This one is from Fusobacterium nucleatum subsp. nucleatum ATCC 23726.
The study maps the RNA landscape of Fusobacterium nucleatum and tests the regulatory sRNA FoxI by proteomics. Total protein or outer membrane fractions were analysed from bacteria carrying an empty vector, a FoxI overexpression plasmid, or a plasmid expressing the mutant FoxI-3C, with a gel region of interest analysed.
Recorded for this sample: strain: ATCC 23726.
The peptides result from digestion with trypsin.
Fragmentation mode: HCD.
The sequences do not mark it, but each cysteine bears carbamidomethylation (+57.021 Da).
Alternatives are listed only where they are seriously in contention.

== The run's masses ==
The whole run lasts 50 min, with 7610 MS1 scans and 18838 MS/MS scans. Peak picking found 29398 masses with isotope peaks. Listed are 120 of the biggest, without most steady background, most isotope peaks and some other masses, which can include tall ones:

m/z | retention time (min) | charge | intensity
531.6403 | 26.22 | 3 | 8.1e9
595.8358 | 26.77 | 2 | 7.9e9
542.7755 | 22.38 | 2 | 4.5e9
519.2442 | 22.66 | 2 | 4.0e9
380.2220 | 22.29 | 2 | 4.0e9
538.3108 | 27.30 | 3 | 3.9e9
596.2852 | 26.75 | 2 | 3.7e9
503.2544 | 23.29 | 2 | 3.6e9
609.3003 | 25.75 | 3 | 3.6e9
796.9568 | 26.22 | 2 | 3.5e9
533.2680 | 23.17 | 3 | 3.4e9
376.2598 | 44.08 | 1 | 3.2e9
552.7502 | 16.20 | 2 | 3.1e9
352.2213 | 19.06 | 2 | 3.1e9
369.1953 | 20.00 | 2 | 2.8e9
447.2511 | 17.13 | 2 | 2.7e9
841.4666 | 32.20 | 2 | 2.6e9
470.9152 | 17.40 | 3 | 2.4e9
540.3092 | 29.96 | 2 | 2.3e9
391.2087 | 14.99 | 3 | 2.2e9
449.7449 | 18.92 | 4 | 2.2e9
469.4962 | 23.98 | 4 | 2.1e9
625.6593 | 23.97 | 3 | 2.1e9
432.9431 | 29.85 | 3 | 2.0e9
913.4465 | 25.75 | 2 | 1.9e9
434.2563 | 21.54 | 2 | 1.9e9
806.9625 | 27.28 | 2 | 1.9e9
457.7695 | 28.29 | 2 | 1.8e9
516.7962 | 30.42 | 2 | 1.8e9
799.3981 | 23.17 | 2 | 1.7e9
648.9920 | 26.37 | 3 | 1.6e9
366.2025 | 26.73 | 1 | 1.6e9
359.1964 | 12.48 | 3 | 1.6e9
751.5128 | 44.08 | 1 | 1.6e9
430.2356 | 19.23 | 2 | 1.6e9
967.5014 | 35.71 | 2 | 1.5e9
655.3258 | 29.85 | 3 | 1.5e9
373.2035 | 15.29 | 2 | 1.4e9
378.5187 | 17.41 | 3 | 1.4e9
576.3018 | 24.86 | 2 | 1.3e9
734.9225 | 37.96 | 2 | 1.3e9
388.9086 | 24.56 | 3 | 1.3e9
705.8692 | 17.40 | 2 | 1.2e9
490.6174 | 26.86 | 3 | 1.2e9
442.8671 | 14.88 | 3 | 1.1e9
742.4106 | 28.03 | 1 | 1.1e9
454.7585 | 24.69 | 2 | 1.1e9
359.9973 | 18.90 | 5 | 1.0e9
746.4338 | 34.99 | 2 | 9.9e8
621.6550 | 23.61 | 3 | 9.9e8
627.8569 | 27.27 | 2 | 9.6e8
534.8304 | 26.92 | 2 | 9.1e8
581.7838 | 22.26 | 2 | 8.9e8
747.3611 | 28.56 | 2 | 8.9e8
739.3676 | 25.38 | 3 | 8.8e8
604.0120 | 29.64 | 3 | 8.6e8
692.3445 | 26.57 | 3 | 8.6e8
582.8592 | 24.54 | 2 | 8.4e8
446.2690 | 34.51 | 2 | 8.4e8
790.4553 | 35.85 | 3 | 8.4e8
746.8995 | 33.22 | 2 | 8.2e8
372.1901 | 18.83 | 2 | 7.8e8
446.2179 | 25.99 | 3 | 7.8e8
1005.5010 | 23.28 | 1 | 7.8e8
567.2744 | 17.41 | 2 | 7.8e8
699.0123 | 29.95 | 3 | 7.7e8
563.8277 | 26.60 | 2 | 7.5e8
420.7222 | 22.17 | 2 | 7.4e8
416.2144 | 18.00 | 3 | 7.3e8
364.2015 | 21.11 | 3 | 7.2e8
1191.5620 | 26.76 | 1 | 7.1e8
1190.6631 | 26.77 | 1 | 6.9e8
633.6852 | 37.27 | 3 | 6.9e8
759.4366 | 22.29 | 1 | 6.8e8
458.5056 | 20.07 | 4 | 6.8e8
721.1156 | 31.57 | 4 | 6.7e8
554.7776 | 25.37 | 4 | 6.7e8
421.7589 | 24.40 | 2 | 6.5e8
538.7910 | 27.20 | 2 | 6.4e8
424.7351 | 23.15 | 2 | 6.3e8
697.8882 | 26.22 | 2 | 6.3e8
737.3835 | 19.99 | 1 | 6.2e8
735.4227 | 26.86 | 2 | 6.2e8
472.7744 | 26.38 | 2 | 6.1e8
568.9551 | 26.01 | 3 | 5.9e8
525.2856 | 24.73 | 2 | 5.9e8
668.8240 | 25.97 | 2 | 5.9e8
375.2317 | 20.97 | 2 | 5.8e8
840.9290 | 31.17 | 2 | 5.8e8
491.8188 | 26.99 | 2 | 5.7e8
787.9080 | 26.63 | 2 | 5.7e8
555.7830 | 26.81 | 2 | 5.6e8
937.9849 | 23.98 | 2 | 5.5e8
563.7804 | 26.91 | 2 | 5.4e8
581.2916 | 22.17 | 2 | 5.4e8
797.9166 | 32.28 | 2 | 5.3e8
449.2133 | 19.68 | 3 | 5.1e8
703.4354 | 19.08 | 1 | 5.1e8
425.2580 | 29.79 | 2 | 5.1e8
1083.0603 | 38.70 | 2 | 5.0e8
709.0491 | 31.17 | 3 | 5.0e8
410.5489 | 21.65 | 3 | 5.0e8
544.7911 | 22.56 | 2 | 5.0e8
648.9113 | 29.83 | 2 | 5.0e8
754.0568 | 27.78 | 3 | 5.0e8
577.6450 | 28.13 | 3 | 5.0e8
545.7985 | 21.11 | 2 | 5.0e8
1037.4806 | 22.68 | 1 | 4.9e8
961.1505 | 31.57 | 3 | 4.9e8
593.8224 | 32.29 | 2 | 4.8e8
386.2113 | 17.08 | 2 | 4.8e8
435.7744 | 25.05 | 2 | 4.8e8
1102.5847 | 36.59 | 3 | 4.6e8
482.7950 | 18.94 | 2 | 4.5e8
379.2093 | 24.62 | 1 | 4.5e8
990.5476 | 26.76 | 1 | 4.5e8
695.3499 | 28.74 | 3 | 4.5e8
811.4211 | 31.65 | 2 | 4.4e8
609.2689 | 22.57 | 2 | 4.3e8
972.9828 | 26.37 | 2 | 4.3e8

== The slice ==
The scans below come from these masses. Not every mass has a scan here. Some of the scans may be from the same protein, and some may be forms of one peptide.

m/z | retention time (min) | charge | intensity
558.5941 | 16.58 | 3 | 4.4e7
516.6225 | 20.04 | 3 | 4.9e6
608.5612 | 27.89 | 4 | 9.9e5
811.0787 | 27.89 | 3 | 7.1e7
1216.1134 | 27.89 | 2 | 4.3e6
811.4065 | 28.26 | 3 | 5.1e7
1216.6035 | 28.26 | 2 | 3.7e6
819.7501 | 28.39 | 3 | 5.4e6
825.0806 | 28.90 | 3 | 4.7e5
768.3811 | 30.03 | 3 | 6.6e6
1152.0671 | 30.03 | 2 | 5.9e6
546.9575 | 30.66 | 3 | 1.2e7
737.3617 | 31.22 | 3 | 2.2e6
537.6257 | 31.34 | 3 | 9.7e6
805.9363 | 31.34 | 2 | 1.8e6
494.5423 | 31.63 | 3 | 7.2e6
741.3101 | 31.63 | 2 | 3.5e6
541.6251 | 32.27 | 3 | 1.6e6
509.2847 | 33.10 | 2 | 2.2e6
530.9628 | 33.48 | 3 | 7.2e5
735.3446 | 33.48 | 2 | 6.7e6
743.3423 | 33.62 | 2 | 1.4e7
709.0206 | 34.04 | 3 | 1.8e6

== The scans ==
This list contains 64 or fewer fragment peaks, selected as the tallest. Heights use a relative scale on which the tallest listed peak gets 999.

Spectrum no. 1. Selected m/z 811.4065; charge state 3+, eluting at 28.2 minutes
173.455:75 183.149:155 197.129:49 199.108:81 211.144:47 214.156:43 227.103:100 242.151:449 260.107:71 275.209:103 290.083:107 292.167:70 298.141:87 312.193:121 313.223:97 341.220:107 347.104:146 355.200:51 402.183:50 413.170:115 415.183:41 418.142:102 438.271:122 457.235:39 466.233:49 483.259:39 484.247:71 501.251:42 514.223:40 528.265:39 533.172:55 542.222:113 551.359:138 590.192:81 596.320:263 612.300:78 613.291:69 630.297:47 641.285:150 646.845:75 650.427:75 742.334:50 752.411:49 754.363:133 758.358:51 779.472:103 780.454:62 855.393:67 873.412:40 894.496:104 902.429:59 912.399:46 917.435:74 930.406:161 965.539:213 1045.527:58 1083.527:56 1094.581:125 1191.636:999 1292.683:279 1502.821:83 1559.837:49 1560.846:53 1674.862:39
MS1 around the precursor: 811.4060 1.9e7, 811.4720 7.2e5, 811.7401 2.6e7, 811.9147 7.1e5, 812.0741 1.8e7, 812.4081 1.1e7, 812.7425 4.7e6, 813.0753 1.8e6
Interpreted peaks:
- 183.15: PI-CO internal
- 199.11: TP internal
- 211.14: PI internal
- 214.16: a3
- 227.10: PE internal
- 242.15: b3
- 260.11: VC internal
- 275.21: y2
- 290.08: CE internal
- 292.17: YK internal
- 298.14: PEA internal
- 312.19: PIT internal
- 313.22: a4
- 341.22: b4
- 347.10: CEG internal
- 413.17: PEAD internal
- 415.18: ADEV internal
- 418.14: CEGA internal
- 438.27: y3
- 457.24: DEVL internal
- 501.25: b5
- 551.36: y4
- 596.32: y10++
- 630.30: b6
- 641.29: PEADEV internal
- 646.85: y11++
- 650.43: y5
- 758.36: b8
- 779.47: y6
- 894.50: y7
- 912.40: b10-H2O
- 930.41: b10
- 965.54: y8
- 1094.58: y9
- 1191.64: y10
- 1292.68: y11
- 1502.82: y13
- 1559.84: y14
- 1560.85: y14 isotope
- 1674.86: y15
Call: AGIVCEGAN(deam)GPITPEADEVLYKK (0.95)

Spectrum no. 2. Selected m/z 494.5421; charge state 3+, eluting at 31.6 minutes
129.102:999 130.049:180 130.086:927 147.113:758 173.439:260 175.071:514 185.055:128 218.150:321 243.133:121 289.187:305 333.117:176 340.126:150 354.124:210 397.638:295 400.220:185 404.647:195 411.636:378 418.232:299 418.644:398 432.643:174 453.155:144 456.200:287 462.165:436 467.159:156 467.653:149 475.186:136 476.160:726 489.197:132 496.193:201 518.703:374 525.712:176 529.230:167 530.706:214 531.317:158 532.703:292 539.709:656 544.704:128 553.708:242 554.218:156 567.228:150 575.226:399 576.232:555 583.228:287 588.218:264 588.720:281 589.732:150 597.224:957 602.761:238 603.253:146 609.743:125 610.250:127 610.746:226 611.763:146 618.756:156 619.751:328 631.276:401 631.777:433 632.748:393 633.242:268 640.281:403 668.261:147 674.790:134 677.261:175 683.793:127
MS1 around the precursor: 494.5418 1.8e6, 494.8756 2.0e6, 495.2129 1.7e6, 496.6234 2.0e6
Interpreted peaks:
- 129.10: y1-H2O
- 130.09: y1-NH3
- 147.11: y1
- 175.07: a2
- 185.06: b2-H2O
- 218.15: y2
- 289.19: y3
- 400.22: y4-H2O
- 418.23: y4
- 456.20: y12+++
- 529.23: y9-H2O++
- 531.32: y5
- 602.76: y10-H2O++
- 603.25: y10-NH3++
- 611.76: y10++
- 631.28: y11-H2O++
- 631.78: y11-NH3++
- 640.28: y11++
- 674.79: y12-H2O++
- 683.79: y12++
Call: DSGFTFEELEAAK with a calcium ion in place of two protons (+37.947 Da) (unlocalised) (0.90)

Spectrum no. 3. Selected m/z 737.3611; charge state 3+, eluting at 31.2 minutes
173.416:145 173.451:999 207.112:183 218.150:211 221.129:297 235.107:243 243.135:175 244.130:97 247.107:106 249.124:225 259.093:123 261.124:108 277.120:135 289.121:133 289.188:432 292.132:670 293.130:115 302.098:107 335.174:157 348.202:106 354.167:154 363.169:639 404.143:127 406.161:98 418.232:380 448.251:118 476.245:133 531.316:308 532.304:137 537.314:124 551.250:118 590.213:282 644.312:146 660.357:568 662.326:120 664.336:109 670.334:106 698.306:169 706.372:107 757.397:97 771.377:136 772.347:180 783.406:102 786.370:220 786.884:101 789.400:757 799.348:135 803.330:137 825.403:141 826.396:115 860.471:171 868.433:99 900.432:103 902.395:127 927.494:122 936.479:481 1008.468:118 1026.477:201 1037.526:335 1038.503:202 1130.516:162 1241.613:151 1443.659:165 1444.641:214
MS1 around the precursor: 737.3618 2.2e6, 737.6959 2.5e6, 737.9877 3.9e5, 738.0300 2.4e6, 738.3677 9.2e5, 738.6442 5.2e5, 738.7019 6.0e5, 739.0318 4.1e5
Compared with scan 2, the neutral mass is about 728.46 Da heavier. Shared peaks include that scan's y2, y3, y4 and y5.
Interpreted peaks:
- 207.11: AY-CO internal
- 218.15: y2
- 221.13: FT-CO internal
- 235.11: AY internal
- 243.14: EL internal
- 244.13: KD internal
- 249.12: FT internal
- 259.09: EE internal
- 277.12: FE internal
- 289.19: y3
- 292.13: b3
- 335.17: a4
- 363.17: b4
- 406.16: FEE internal
- 418.23: y4
- 476.25: b5
- 531.32: y5
- 660.36: y6
- 771.38: y7-H2O
- 786.37: y14++
- 789.40: y7
- 936.48: y8
- 1008.47: b10-H2O
- 1026.48: b10
- 1037.53: y9
- 1241.61: y11
- 1443.66: y13
Call: GAYAIYKDSGFTFEELEAAK (0.99)

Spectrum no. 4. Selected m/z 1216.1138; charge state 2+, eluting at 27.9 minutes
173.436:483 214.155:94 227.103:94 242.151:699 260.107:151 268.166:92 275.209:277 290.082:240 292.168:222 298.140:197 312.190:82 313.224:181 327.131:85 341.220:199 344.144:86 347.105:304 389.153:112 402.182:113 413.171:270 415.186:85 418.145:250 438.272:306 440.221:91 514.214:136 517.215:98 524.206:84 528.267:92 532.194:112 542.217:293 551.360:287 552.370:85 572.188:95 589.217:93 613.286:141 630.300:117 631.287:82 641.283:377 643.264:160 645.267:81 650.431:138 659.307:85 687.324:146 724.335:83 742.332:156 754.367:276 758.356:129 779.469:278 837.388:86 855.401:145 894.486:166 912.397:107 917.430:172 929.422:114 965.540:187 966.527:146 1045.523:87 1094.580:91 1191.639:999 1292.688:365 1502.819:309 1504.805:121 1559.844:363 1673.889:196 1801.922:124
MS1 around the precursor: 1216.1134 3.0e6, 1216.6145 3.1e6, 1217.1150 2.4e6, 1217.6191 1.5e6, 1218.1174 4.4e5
Relative to scan 1, the neutral mass is about 0.98 Da lighter. The peaks in common include scan 1's y6, y7, y8, y9, y10, y11, y13 and y14. Shifted by that mass: that scan's b10 to 929.42, y15 to 1673.89.
Interpreted peaks:
- 214.16: a3
- 227.10: PE internal
- 242.15: b3
- 260.11: VC internal
- 268.17: GPI internal
- 275.21: y2
- 290.08: CE internal
- 292.17: YK internal
- 298.14: PEA internal
- 313.22: a4
- 341.22: b4
- 347.11: CEG internal
- 389.15: VCE internal
- 413.17: PEAD internal
- 415.19: ADEV internal
- 418.15: CEGA internal
- 438.27: y3
- 542.22: PEADE internal
- 551.36: y4
- 630.30: b6
- 641.28: PEADEV internal
- 650.43: y5
- 687.32: b7
- 758.36: b8
- 779.47: y6
- 894.49: y7
- 912.40: b10-NH3
- 929.42: b10
- 965.54: y8
- 1094.58: y9
- 1191.64: y10
- 1292.69: y11
- 1502.82: y13
- 1559.84: y14
- 1673.89: y15
- 1801.92: y17
Call: AGIVCEGANGPITPEADEVLYKK (0.99)

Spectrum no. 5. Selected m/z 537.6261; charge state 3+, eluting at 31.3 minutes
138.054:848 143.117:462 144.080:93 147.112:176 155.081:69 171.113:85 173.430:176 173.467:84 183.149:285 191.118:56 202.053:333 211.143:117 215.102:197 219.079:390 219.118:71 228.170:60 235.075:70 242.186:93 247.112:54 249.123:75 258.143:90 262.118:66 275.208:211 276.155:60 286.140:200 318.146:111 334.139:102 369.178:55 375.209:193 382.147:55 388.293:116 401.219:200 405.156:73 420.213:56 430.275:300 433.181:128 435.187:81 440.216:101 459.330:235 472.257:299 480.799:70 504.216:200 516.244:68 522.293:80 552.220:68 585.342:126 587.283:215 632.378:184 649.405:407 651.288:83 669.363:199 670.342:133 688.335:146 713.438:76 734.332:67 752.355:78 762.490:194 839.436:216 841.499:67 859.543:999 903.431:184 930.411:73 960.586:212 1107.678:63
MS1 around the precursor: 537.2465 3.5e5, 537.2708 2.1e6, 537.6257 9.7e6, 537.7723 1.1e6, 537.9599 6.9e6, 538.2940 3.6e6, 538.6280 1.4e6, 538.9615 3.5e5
Interpreted peaks:
- 147.11: y1
- 155.08: b2-CH4SO
- 219.08: b2
- 275.21: y2
- 286.14: VDA internal
- 318.15: b3
- 334.14: DAF internal
- 369.18: b4-CH4SO
- 388.29: y3
- 401.22: PIW(kyn) internal
- 430.28: y7++
- 433.18: b4
- 435.19: DAFT internal
- 440.22: b5-CH4SO
- 459.33: y4
- 472.26: PIW(kyn)A internal
- 480.80: y8++
- 504.22: b5
- 585.34: PIW(kyn)AL internal
- 587.28: b6-CH4SO
- 632.38: y5-NH3
- 649.41: y5
- 651.29: b6
- 688.34: b7-CH4SO
- 713.44: PIW(kyn)ALK internal
- 734.33: b7-H2O
- 762.49: y6
- 859.54: y7
- 960.59: y8
- 1107.68: y9
Call: AM(ox)VDAFTPIW(kyn)ALKK (0.90)

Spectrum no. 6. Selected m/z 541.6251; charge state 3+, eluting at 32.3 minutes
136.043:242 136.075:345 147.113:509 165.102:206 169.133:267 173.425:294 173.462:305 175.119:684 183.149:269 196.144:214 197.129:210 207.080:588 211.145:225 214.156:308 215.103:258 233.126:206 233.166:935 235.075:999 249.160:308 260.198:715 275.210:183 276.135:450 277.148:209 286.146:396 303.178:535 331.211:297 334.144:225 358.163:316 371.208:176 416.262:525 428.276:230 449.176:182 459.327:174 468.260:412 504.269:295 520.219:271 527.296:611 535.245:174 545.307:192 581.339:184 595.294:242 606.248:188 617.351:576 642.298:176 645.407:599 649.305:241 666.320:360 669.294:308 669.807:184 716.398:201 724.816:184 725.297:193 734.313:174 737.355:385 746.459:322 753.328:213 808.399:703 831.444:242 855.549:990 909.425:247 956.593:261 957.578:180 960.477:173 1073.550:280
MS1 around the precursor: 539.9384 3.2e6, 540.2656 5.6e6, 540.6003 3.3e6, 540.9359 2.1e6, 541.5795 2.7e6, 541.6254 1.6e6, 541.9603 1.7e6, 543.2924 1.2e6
Relative to scan 5, the neutral mass is about 12.00 Da heavier. Recurring here: that scan's y1, y2 and y4.
Interpreted peaks:
- 147.11: y1
- 207.08: a2
- 235.08: b2
- 275.21: y2
- 334.14: b3
- 371.21: IWA internal
- 428.28: y7++
- 449.18: b4
- 459.33: y4
- 468.26: PIWA internal
- 645.41: y5
- 855.55: y7
- 956.59: y8
Call: AM(diox)VDAFTPIWALKK (0.85); else something else (0.15)

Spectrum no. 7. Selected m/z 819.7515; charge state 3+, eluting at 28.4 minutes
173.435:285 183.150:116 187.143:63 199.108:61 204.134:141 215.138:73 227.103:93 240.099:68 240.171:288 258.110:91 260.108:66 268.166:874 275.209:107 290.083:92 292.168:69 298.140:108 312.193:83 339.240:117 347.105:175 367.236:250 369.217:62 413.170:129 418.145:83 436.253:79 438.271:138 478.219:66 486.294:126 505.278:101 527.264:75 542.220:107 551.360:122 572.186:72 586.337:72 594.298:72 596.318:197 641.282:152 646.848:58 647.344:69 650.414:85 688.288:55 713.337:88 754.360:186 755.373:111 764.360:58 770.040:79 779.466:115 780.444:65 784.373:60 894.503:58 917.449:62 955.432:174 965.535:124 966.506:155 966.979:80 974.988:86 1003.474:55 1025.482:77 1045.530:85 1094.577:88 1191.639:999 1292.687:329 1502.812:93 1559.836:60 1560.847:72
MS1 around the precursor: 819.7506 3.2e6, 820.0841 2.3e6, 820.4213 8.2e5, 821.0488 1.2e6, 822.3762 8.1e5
Against scan 4, the neutral mass is about 26.02 Da heavier. Shared peaks include scan 4's y6, y7, y8, y9, y10, y11, y13 and y14. Moved by the same mass: that scan's b3 to 268.17, b4 to 367.24, b7 to 713.34, b8 to 784.37, b10 to 955.43.
Interpreted peaks:
- 187.14: IT-CO internal
- 199.11: TP internal
- 215.14: IT internal
- 227.10: PE internal
- 240.10: EGA-H2O internal
- 240.17: a3
- 258.11: EGA internal
- 260.11: VC internal
- 268.17: b3
- 275.21: y2
- 290.08: CE internal
- 292.17: YK internal
- 298.14: PEA internal
- 312.19: PIT internal
- 339.24: a4
- 347.11: CEG internal
- 367.24: b4
- 369.22: GPIT internal
- 413.17: PEAD internal
- 438.27: y3
- 527.26: b5
- 551.36: y4
- 596.32: y10++
- 641.28: PEADEV internal
- 646.85: y11++
- 647.34: y11++ isotope
- 650.41: y5
- 713.34: b7
- 779.47: y6
- 784.37: b8
- 894.50: y7
- 955.43: b10
- 965.54: y8
- 1094.58: y9
- 1191.64: y10
- 1292.69: y11
- 1502.81: y13
- 1559.84: y14
- 1560.85: y14 isotope
Call: (+26)-AGIVCEGANGPITPEADEVLYKK (0.90)

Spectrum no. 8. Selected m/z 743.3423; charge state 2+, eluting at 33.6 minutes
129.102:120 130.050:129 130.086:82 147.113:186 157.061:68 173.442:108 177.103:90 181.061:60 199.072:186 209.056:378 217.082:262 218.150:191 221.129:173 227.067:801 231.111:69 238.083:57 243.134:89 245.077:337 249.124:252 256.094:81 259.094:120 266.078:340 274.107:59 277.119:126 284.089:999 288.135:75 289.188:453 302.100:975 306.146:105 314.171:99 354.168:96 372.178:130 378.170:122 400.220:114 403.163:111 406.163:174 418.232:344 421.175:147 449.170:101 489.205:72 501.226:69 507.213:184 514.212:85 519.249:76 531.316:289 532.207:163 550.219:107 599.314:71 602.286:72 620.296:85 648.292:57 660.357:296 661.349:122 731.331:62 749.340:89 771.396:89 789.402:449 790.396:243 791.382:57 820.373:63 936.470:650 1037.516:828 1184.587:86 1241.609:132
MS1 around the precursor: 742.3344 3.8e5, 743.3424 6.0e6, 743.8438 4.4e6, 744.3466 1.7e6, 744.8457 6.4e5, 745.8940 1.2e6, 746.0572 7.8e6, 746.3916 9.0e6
Against scan 2, this peptide measures about 4.07 Da heavier. Recurring here: that scan's y1, y2, y3, y4 and y5.
Interpreted peaks:
- 129.10: y1-H2O
- 130.05: a1
- 130.09: y1-NH3
- 147.11: y1
- 217.08: a2
- 218.15: y2
- 221.13: FT-CO internal
- 227.07: b2-H2O
- 231.11: FT-H2O internal
- 243.13: EL internal
- 245.08: b2
- 249.12: FT internal
- 259.09: EE internal
- 274.11: a3
- 277.12: FE internal
- 284.09: b3-H2O
- 288.14: GFT-H2O internal
- 289.19: y3
- 302.10: b3
- 306.15: GFT internal
- 314.17: LEA internal
- 354.17: EEL-H2O internal
- 372.18: EEL internal
- 378.17: TFE internal
- 400.22: y4-H2O
- 406.16: FEE internal
- 418.23: y4
- 421.18: a4
- 449.17: b4
- 507.21: TFEE internal
- 519.25: FEEL internal
- 531.32: y5
- 532.21: b5-H2O
- 550.22: b5
- 660.36: y6
- 771.40: y7-H2O
- 789.40: y7
- 936.47: y8
- 1037.52: y9
- 1184.59: y10
- 1241.61: y11
Call: (ac)-DSGFTFEELEAAK (0.85); else something else (0.15)

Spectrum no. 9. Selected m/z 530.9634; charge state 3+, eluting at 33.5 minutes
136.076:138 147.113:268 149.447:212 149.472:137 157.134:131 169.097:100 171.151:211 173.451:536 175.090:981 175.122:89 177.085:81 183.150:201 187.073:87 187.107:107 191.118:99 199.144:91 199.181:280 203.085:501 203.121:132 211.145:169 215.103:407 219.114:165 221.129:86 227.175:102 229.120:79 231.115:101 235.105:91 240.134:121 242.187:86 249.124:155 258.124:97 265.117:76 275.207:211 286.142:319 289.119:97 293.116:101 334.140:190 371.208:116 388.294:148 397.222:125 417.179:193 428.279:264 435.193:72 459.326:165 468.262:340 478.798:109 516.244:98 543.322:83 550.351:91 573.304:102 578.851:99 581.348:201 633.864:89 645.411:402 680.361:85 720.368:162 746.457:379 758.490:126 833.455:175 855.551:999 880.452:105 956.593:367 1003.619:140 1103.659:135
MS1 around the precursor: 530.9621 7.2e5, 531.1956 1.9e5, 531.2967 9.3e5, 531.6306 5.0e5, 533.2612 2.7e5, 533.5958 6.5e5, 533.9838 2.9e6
Relative to scan 6, the neutral mass is about 31.99 Da lighter. Recurring here: scan 6's y1, y2, y4, y5, y7, y7++ and y8. Moved by the same mass: scan 6's b2 to 203.09.
Interpreted peaks:
- 147.11: y1
- 175.09: a2
- 183.15: PI-CO internal
- 187.07: DA internal
- 187.11: VD-CO internal
- 191.12: AF-CO internal
- 203.09: b2
- 203.12: MV-CO internal
- 211.15: PI internal
- 215.10: VD internal
- 219.11: AF internal
- 221.13: FT-CO internal
- 231.12: MV internal
- 242.19: LK internal
- 249.12: FT internal
- 258.12: WA internal
- 275.21: y2
- 286.14: VDA internal
- 334.14: DAF internal
- 371.21: IWA internal
- 388.29: y3
- 397.22: PIW internal
- 417.18: b4
- 428.28: y7++
- 459.33: y4
- 468.26: PIWA internal
- 478.80: y8++
- 543.32: y9-H2O++
- 578.85: y10-H2O++
- 645.41: y5
- 758.49: y6
- 855.55: y7
- 956.59: y8
- 1103.66: y9
Call: AMVDAFTPIWALKK (0.99)

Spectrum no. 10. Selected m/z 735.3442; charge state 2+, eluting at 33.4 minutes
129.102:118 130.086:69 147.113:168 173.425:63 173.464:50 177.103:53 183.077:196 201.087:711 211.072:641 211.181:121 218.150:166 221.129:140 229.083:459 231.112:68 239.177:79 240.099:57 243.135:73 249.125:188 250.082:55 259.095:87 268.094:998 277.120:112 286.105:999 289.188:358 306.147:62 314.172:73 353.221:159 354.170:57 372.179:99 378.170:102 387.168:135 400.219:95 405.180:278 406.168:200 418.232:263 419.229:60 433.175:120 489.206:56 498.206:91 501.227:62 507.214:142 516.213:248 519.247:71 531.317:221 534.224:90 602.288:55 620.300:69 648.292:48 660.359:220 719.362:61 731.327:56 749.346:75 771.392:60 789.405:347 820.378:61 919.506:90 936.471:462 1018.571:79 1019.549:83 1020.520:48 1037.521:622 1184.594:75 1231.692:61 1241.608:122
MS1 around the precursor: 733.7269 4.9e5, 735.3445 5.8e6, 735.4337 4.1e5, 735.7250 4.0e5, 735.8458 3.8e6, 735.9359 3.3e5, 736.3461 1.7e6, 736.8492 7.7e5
Against scan 2, the neutral mass is about 11.93 Da lighter. The peaks in common include that scan's y1, y2, y3, y4 and y5.
Interpreted peaks:
- 129.10: y1-H2O
- 130.09: y1-NH3
- 147.11: y1
- 201.09: a2
- 211.07: b2-H2O
- 218.15: y2
- 221.13: FT-CO internal
- 229.08: b2
- 231.11: FT-H2O internal
- 243.14: EL internal
- 249.13: FT internal
- 259.10: EE internal
- 268.09: b3-H2O
- 277.12: FE internal
- 286.11: b3
- 289.19: y3
- 306.15: GFT internal
- 314.17: LEA internal
- 354.17: EEL-H2O internal
- 372.18: EEL internal
- 378.17: TFE internal
- 400.22: y4-H2O
- 405.18: a4
- 418.23: y4
- 433.18: b4
- 507.21: TFEE internal
- 516.21: b5-H2O
- 519.25: FEEL internal
- 531.32: y5
- 534.22: b5
- 660.36: y6
- 771.39: y7-H2O
- 789.41: y7
- 936.47: y8
- 1037.52: y9
- 1184.59: y10
- 1241.61: y11
Call: (+26)-DSGFTFEELEAAK (0.90)

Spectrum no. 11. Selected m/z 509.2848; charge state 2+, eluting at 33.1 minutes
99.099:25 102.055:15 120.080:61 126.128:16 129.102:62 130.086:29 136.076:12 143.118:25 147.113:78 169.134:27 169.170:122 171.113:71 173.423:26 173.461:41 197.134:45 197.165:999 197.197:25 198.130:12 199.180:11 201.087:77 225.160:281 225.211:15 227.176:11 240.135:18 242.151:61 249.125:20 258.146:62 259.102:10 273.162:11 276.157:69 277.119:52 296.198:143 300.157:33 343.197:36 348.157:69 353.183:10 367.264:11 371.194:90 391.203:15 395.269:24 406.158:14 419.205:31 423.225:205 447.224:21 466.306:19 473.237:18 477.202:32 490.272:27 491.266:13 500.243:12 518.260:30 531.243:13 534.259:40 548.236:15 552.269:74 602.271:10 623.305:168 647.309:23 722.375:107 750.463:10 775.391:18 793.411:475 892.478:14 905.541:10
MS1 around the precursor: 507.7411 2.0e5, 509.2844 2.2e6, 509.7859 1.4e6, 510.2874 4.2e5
Interpreted peaks:
- 102.06: imm(E)
- 120.08: imm(F)
- 129.10: y1-H2O
- 130.09: y1-NH3
- 143.12: VA-CO internal
- 147.11: y1
- 171.11: VA internal
- 197.17: a2
- 201.09: AE internal
- 225.16: b2
- 242.15: AVA internal
- 249.13: EF-CO internal
- 258.15: y2-H2O
- 276.16: y2
- 277.12: EF internal
- 296.20: b3
- 300.16: VAE internal
- 348.16: AEF internal
- 371.19: AVAE internal
- 395.27: b4
- 423.23: y3
- 447.22: VAEF internal
- 466.31: b5
- 477.20: AEFE internal
- 534.26: y4-H2O
- 552.27: y4
- 623.31: y5
- 722.38: y6
- 793.41: y7
- 892.48: y8
Call: (+26)-VVAVAEFEK (0.85); else something else (0.15)

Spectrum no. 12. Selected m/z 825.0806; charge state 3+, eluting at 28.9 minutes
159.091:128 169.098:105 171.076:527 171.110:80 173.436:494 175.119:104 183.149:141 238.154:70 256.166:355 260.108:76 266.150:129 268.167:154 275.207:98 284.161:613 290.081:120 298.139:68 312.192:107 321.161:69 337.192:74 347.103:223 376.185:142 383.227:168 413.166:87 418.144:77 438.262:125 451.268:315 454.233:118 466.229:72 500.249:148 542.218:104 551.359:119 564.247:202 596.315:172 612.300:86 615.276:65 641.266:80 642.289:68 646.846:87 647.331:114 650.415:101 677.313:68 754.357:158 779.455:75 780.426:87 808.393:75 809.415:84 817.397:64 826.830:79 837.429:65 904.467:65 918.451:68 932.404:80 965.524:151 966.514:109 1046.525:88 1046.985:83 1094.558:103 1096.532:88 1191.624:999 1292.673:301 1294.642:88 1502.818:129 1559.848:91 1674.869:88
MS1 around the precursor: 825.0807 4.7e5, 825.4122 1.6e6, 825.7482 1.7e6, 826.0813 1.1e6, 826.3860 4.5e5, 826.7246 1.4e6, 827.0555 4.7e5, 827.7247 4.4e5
Relative to scan 4, this peptide measures about 42.01 Da heavier. Recurring here: scan 4's y5, y6, y8, y9, y10, y11, y13 and y14. Moved by the same mass: scan 4's b3 to 284.16, b4 to 383.23.
Interpreted peaks:
- 171.08: b2
- 256.17: a3
- 260.11: VC internal
- 266.15: b3-H2O
- 268.17: GPI internal
- 275.21: y2
- 284.16: b3
- 290.08: CE internal
- 298.14: PEA internal
- 312.19: PIT internal
- 347.10: CEG internal
- 383.23: b4
- 413.17: PEAD internal
- 551.36: y4
- 596.32: y10++
- 646.85: y11++
- 650.42: y5
- 779.46: y6
- 780.43: y14++
- 837.43: y15++
- 965.52: y8
- 1094.56: y9
- 1191.62: y10
- 1292.67: y11
- 1502.82: y13
- 1559.85: y14
Call: (ac)-AGIVCEGANGPITPEADEVLYKK (0.85); else something else (0.15)

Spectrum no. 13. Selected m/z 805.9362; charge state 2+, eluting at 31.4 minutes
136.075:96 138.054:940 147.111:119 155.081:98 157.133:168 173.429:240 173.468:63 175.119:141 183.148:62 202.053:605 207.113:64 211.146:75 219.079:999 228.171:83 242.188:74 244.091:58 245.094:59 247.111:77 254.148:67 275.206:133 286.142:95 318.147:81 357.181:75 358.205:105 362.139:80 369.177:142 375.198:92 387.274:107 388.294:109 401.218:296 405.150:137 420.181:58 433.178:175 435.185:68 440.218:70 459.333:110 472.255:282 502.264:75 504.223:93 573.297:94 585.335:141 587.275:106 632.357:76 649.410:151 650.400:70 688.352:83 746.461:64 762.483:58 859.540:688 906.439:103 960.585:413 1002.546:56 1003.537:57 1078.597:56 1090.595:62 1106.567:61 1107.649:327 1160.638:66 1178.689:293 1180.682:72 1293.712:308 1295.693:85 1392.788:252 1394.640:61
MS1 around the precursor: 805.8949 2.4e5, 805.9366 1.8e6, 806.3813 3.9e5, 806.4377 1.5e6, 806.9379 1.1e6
The same neutral mass as scan 5, in a different charge state and at about the same time. The peaks in common include that scan's y1, y2, y3, y4, y5, y6, y7 and y8.
Interpreted peaks:
- 147.11: y1
- 155.08: b2-CH4SO
- 183.15: PI-CO internal
- 211.15: PI internal
- 219.08: b2
- 247.11: M(ox)V internal
- 254.15: b3-CH4SO
- 275.21: y2
- 286.14: VDA internal
- 318.15: b3
- 362.14: M(ox)VD internal
- 369.18: b4-CH4SO
- 388.29: y3
- 401.22: PIW(kyn) internal
- 433.18: b4
- 435.19: DAFT internal
- 459.33: y4
- 472.26: PIW(kyn)A internal
- 502.26: TPIW(kyn) internal
- 585.34: PIW(kyn)AL internal
- 649.41: y5
- 762.48: y6
- 859.54: y7
- 960.59: y8
- 1107.65: y9
- 1178.69: y10
- 1293.71: y11
- 1392.79: y12
Call: AM(ox)VDAFTPIW(kyn)ALKK (0.90)

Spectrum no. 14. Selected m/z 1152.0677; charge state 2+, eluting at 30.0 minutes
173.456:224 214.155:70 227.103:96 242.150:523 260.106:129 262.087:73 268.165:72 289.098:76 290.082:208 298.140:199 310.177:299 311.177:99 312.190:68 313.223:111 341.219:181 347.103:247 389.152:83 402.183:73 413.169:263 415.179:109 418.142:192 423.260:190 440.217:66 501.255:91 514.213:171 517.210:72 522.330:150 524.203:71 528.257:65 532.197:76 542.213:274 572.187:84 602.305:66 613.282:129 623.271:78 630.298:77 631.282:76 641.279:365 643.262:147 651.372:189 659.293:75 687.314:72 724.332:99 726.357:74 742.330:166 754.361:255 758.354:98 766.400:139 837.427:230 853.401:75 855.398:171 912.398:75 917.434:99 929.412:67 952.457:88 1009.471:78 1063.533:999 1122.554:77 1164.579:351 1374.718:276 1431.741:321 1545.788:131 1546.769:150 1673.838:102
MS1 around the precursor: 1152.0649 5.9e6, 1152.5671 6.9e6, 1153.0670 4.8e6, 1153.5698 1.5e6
Compared with scan 4, the neutral mass is about 128.09 Da lighter. Recurring here: that scan's b3, b4, b6, b7, b8 and b10. Moved by the same mass: that scan's y3 to 310.18 (y2 here), y4 to 423.26 (y3 here), y5 to 522.33 (y4 here), y6 to 651.37 (y5 here), y7 to 766.40 (y6 here).
Interpreted peaks:
- 214.16: a3
- 227.10: PE internal
- 242.15: b3
- 260.11: VC internal
- 262.09: CE-CO internal
- 268.17: GPI internal
- 290.08: CE internal
- 298.14: PEA internal
- 310.18: y2
- 312.19: PIT internal
- 313.22: a4
- 341.22: b4
- 347.10: CEG internal
- 389.15: VCE internal
- 413.17: PEAD internal
- 418.14: CEGA internal
- 423.26: y3
- 501.26: b5
- 522.33: y4
- 542.21: PEADE internal
- 630.30: b6
- 641.28: PEADEV internal
- 651.37: y5
- 687.31: b7
- 758.35: b8
- 766.40: y6
- 912.40: b10-NH3
- 929.41: b10
- 1063.53: y9
- 1164.58: y10
- 1374.72: y12
- 1431.74: y13
- 1545.79: y14
- 1673.84: y16
Call: AGIVCEGANGPITPEADEVLYK (0.99)

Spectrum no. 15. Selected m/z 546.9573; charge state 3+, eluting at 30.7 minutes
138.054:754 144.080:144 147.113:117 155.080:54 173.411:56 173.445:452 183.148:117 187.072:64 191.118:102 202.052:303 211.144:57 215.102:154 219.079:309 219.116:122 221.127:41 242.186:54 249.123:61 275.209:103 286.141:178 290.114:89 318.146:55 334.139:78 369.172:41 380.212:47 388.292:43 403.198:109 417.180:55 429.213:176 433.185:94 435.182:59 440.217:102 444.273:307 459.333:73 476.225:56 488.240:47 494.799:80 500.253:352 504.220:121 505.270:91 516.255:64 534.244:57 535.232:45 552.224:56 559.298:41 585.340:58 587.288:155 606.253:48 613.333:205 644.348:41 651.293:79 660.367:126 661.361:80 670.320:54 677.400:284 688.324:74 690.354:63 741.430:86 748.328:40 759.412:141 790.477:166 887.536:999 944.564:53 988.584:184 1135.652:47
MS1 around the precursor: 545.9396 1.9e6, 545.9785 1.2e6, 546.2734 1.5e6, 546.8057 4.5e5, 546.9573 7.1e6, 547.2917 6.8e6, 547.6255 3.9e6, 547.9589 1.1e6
Against scan 6, the neutral mass is about 16.00 Da heavier. Shared peaks include scan 6's y1, y2 and y4.
Interpreted peaks:
- 147.11: y1
- 155.08: b2-CH4SO
- 219.08: b2
- 275.21: y2
- 286.14: VDA internal
- 318.15: b3
- 334.14: DAF internal
- 388.29: y3
- 403.20: IW(diox)A internal
- 429.21: PIW(diox) internal
- 440.22: b5-CH4SO
- 444.27: y7++
- 459.33: y4
- 494.80: y8++
- 500.25: PIW(diox)A internal
- 504.22: b5
- 587.29: b6-CH4SO
- 613.33: PIW(diox)AL internal
- 660.37: y5-NH3
- 661.36: y11++
- 677.40: y5
- 741.43: PIW(diox)ALK internal
- 790.48: y6
- 887.54: y7
- 988.58: y8
- 1135.65: y9
Call: AM(ox)VDAFTPIW(diox)ALKK (0.90)

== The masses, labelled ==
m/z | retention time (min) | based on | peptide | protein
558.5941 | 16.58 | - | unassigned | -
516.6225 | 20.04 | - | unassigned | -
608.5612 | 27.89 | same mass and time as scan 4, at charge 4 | AGIVCEGANGPITPEADEVLYKK | gluD
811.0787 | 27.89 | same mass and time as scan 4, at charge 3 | AGIVCEGANGPITPEADEVLYKK | gluD
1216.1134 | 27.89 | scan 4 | AGIVCEGANGPITPEADEVLYKK | gluD
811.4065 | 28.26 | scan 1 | AGIVCEGAN(deam)GPITPEADEVLYKK | gluD
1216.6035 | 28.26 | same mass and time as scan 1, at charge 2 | AGIVCEGAN(deam)GPITPEADEVLYKK | gluD
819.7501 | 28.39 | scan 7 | (+26)-AGIVCEGANGPITPEADEVLYKK | gluD
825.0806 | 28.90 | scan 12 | (ac)-AGIVCEGANGPITPEADEVLYKK | gluD
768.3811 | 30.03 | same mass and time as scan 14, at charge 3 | AGIVCEGANGPITPEADEVLYK | gluD
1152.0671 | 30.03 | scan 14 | AGIVCEGANGPITPEADEVLYK | gluD
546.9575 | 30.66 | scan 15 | AM(ox)VDAFTPIW(diox)ALKK | gluD
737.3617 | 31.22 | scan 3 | GAYAIYKDSGFTFEELEAAK | gluD
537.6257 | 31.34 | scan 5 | AM(ox)VDAFTPIW(kyn)ALKK | gluD
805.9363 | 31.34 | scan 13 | AM(ox)VDAFTPIW(kyn)ALKK | gluD
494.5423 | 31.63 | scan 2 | DSGFTFEELEAAK + a calcium ion in place of two protons (+37.947 Da) (site open) | gluD
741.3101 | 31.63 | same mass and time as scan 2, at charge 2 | DSGFTFEELEAAK, carrying a calcium ion in place of two protons (+37.947 Da) at an undetermined site | gluD
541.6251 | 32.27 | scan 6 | AM(diox)VDAFTPIWALKK | gluD
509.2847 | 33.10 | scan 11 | (+26)-VVAVAEFEK | gluD
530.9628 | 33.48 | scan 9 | AMVDAFTPIWALKK | gluD
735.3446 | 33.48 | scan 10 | (+26)-DSGFTFEELEAAK | gluD
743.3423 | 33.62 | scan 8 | (ac)-DSGFTFEELEAAK | gluD
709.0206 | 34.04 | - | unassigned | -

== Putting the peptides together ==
- Scans 1, 2, 3, 4, 5, 6, 7, 8, 9, 10, 11, 12, 13, 14 and 15: 6 peptides of Glutamate dehydrogenase (gluD, D5RE87). These scans cover residues 238-246, 249-268, 314-336 and 379-392 of its 425 residues.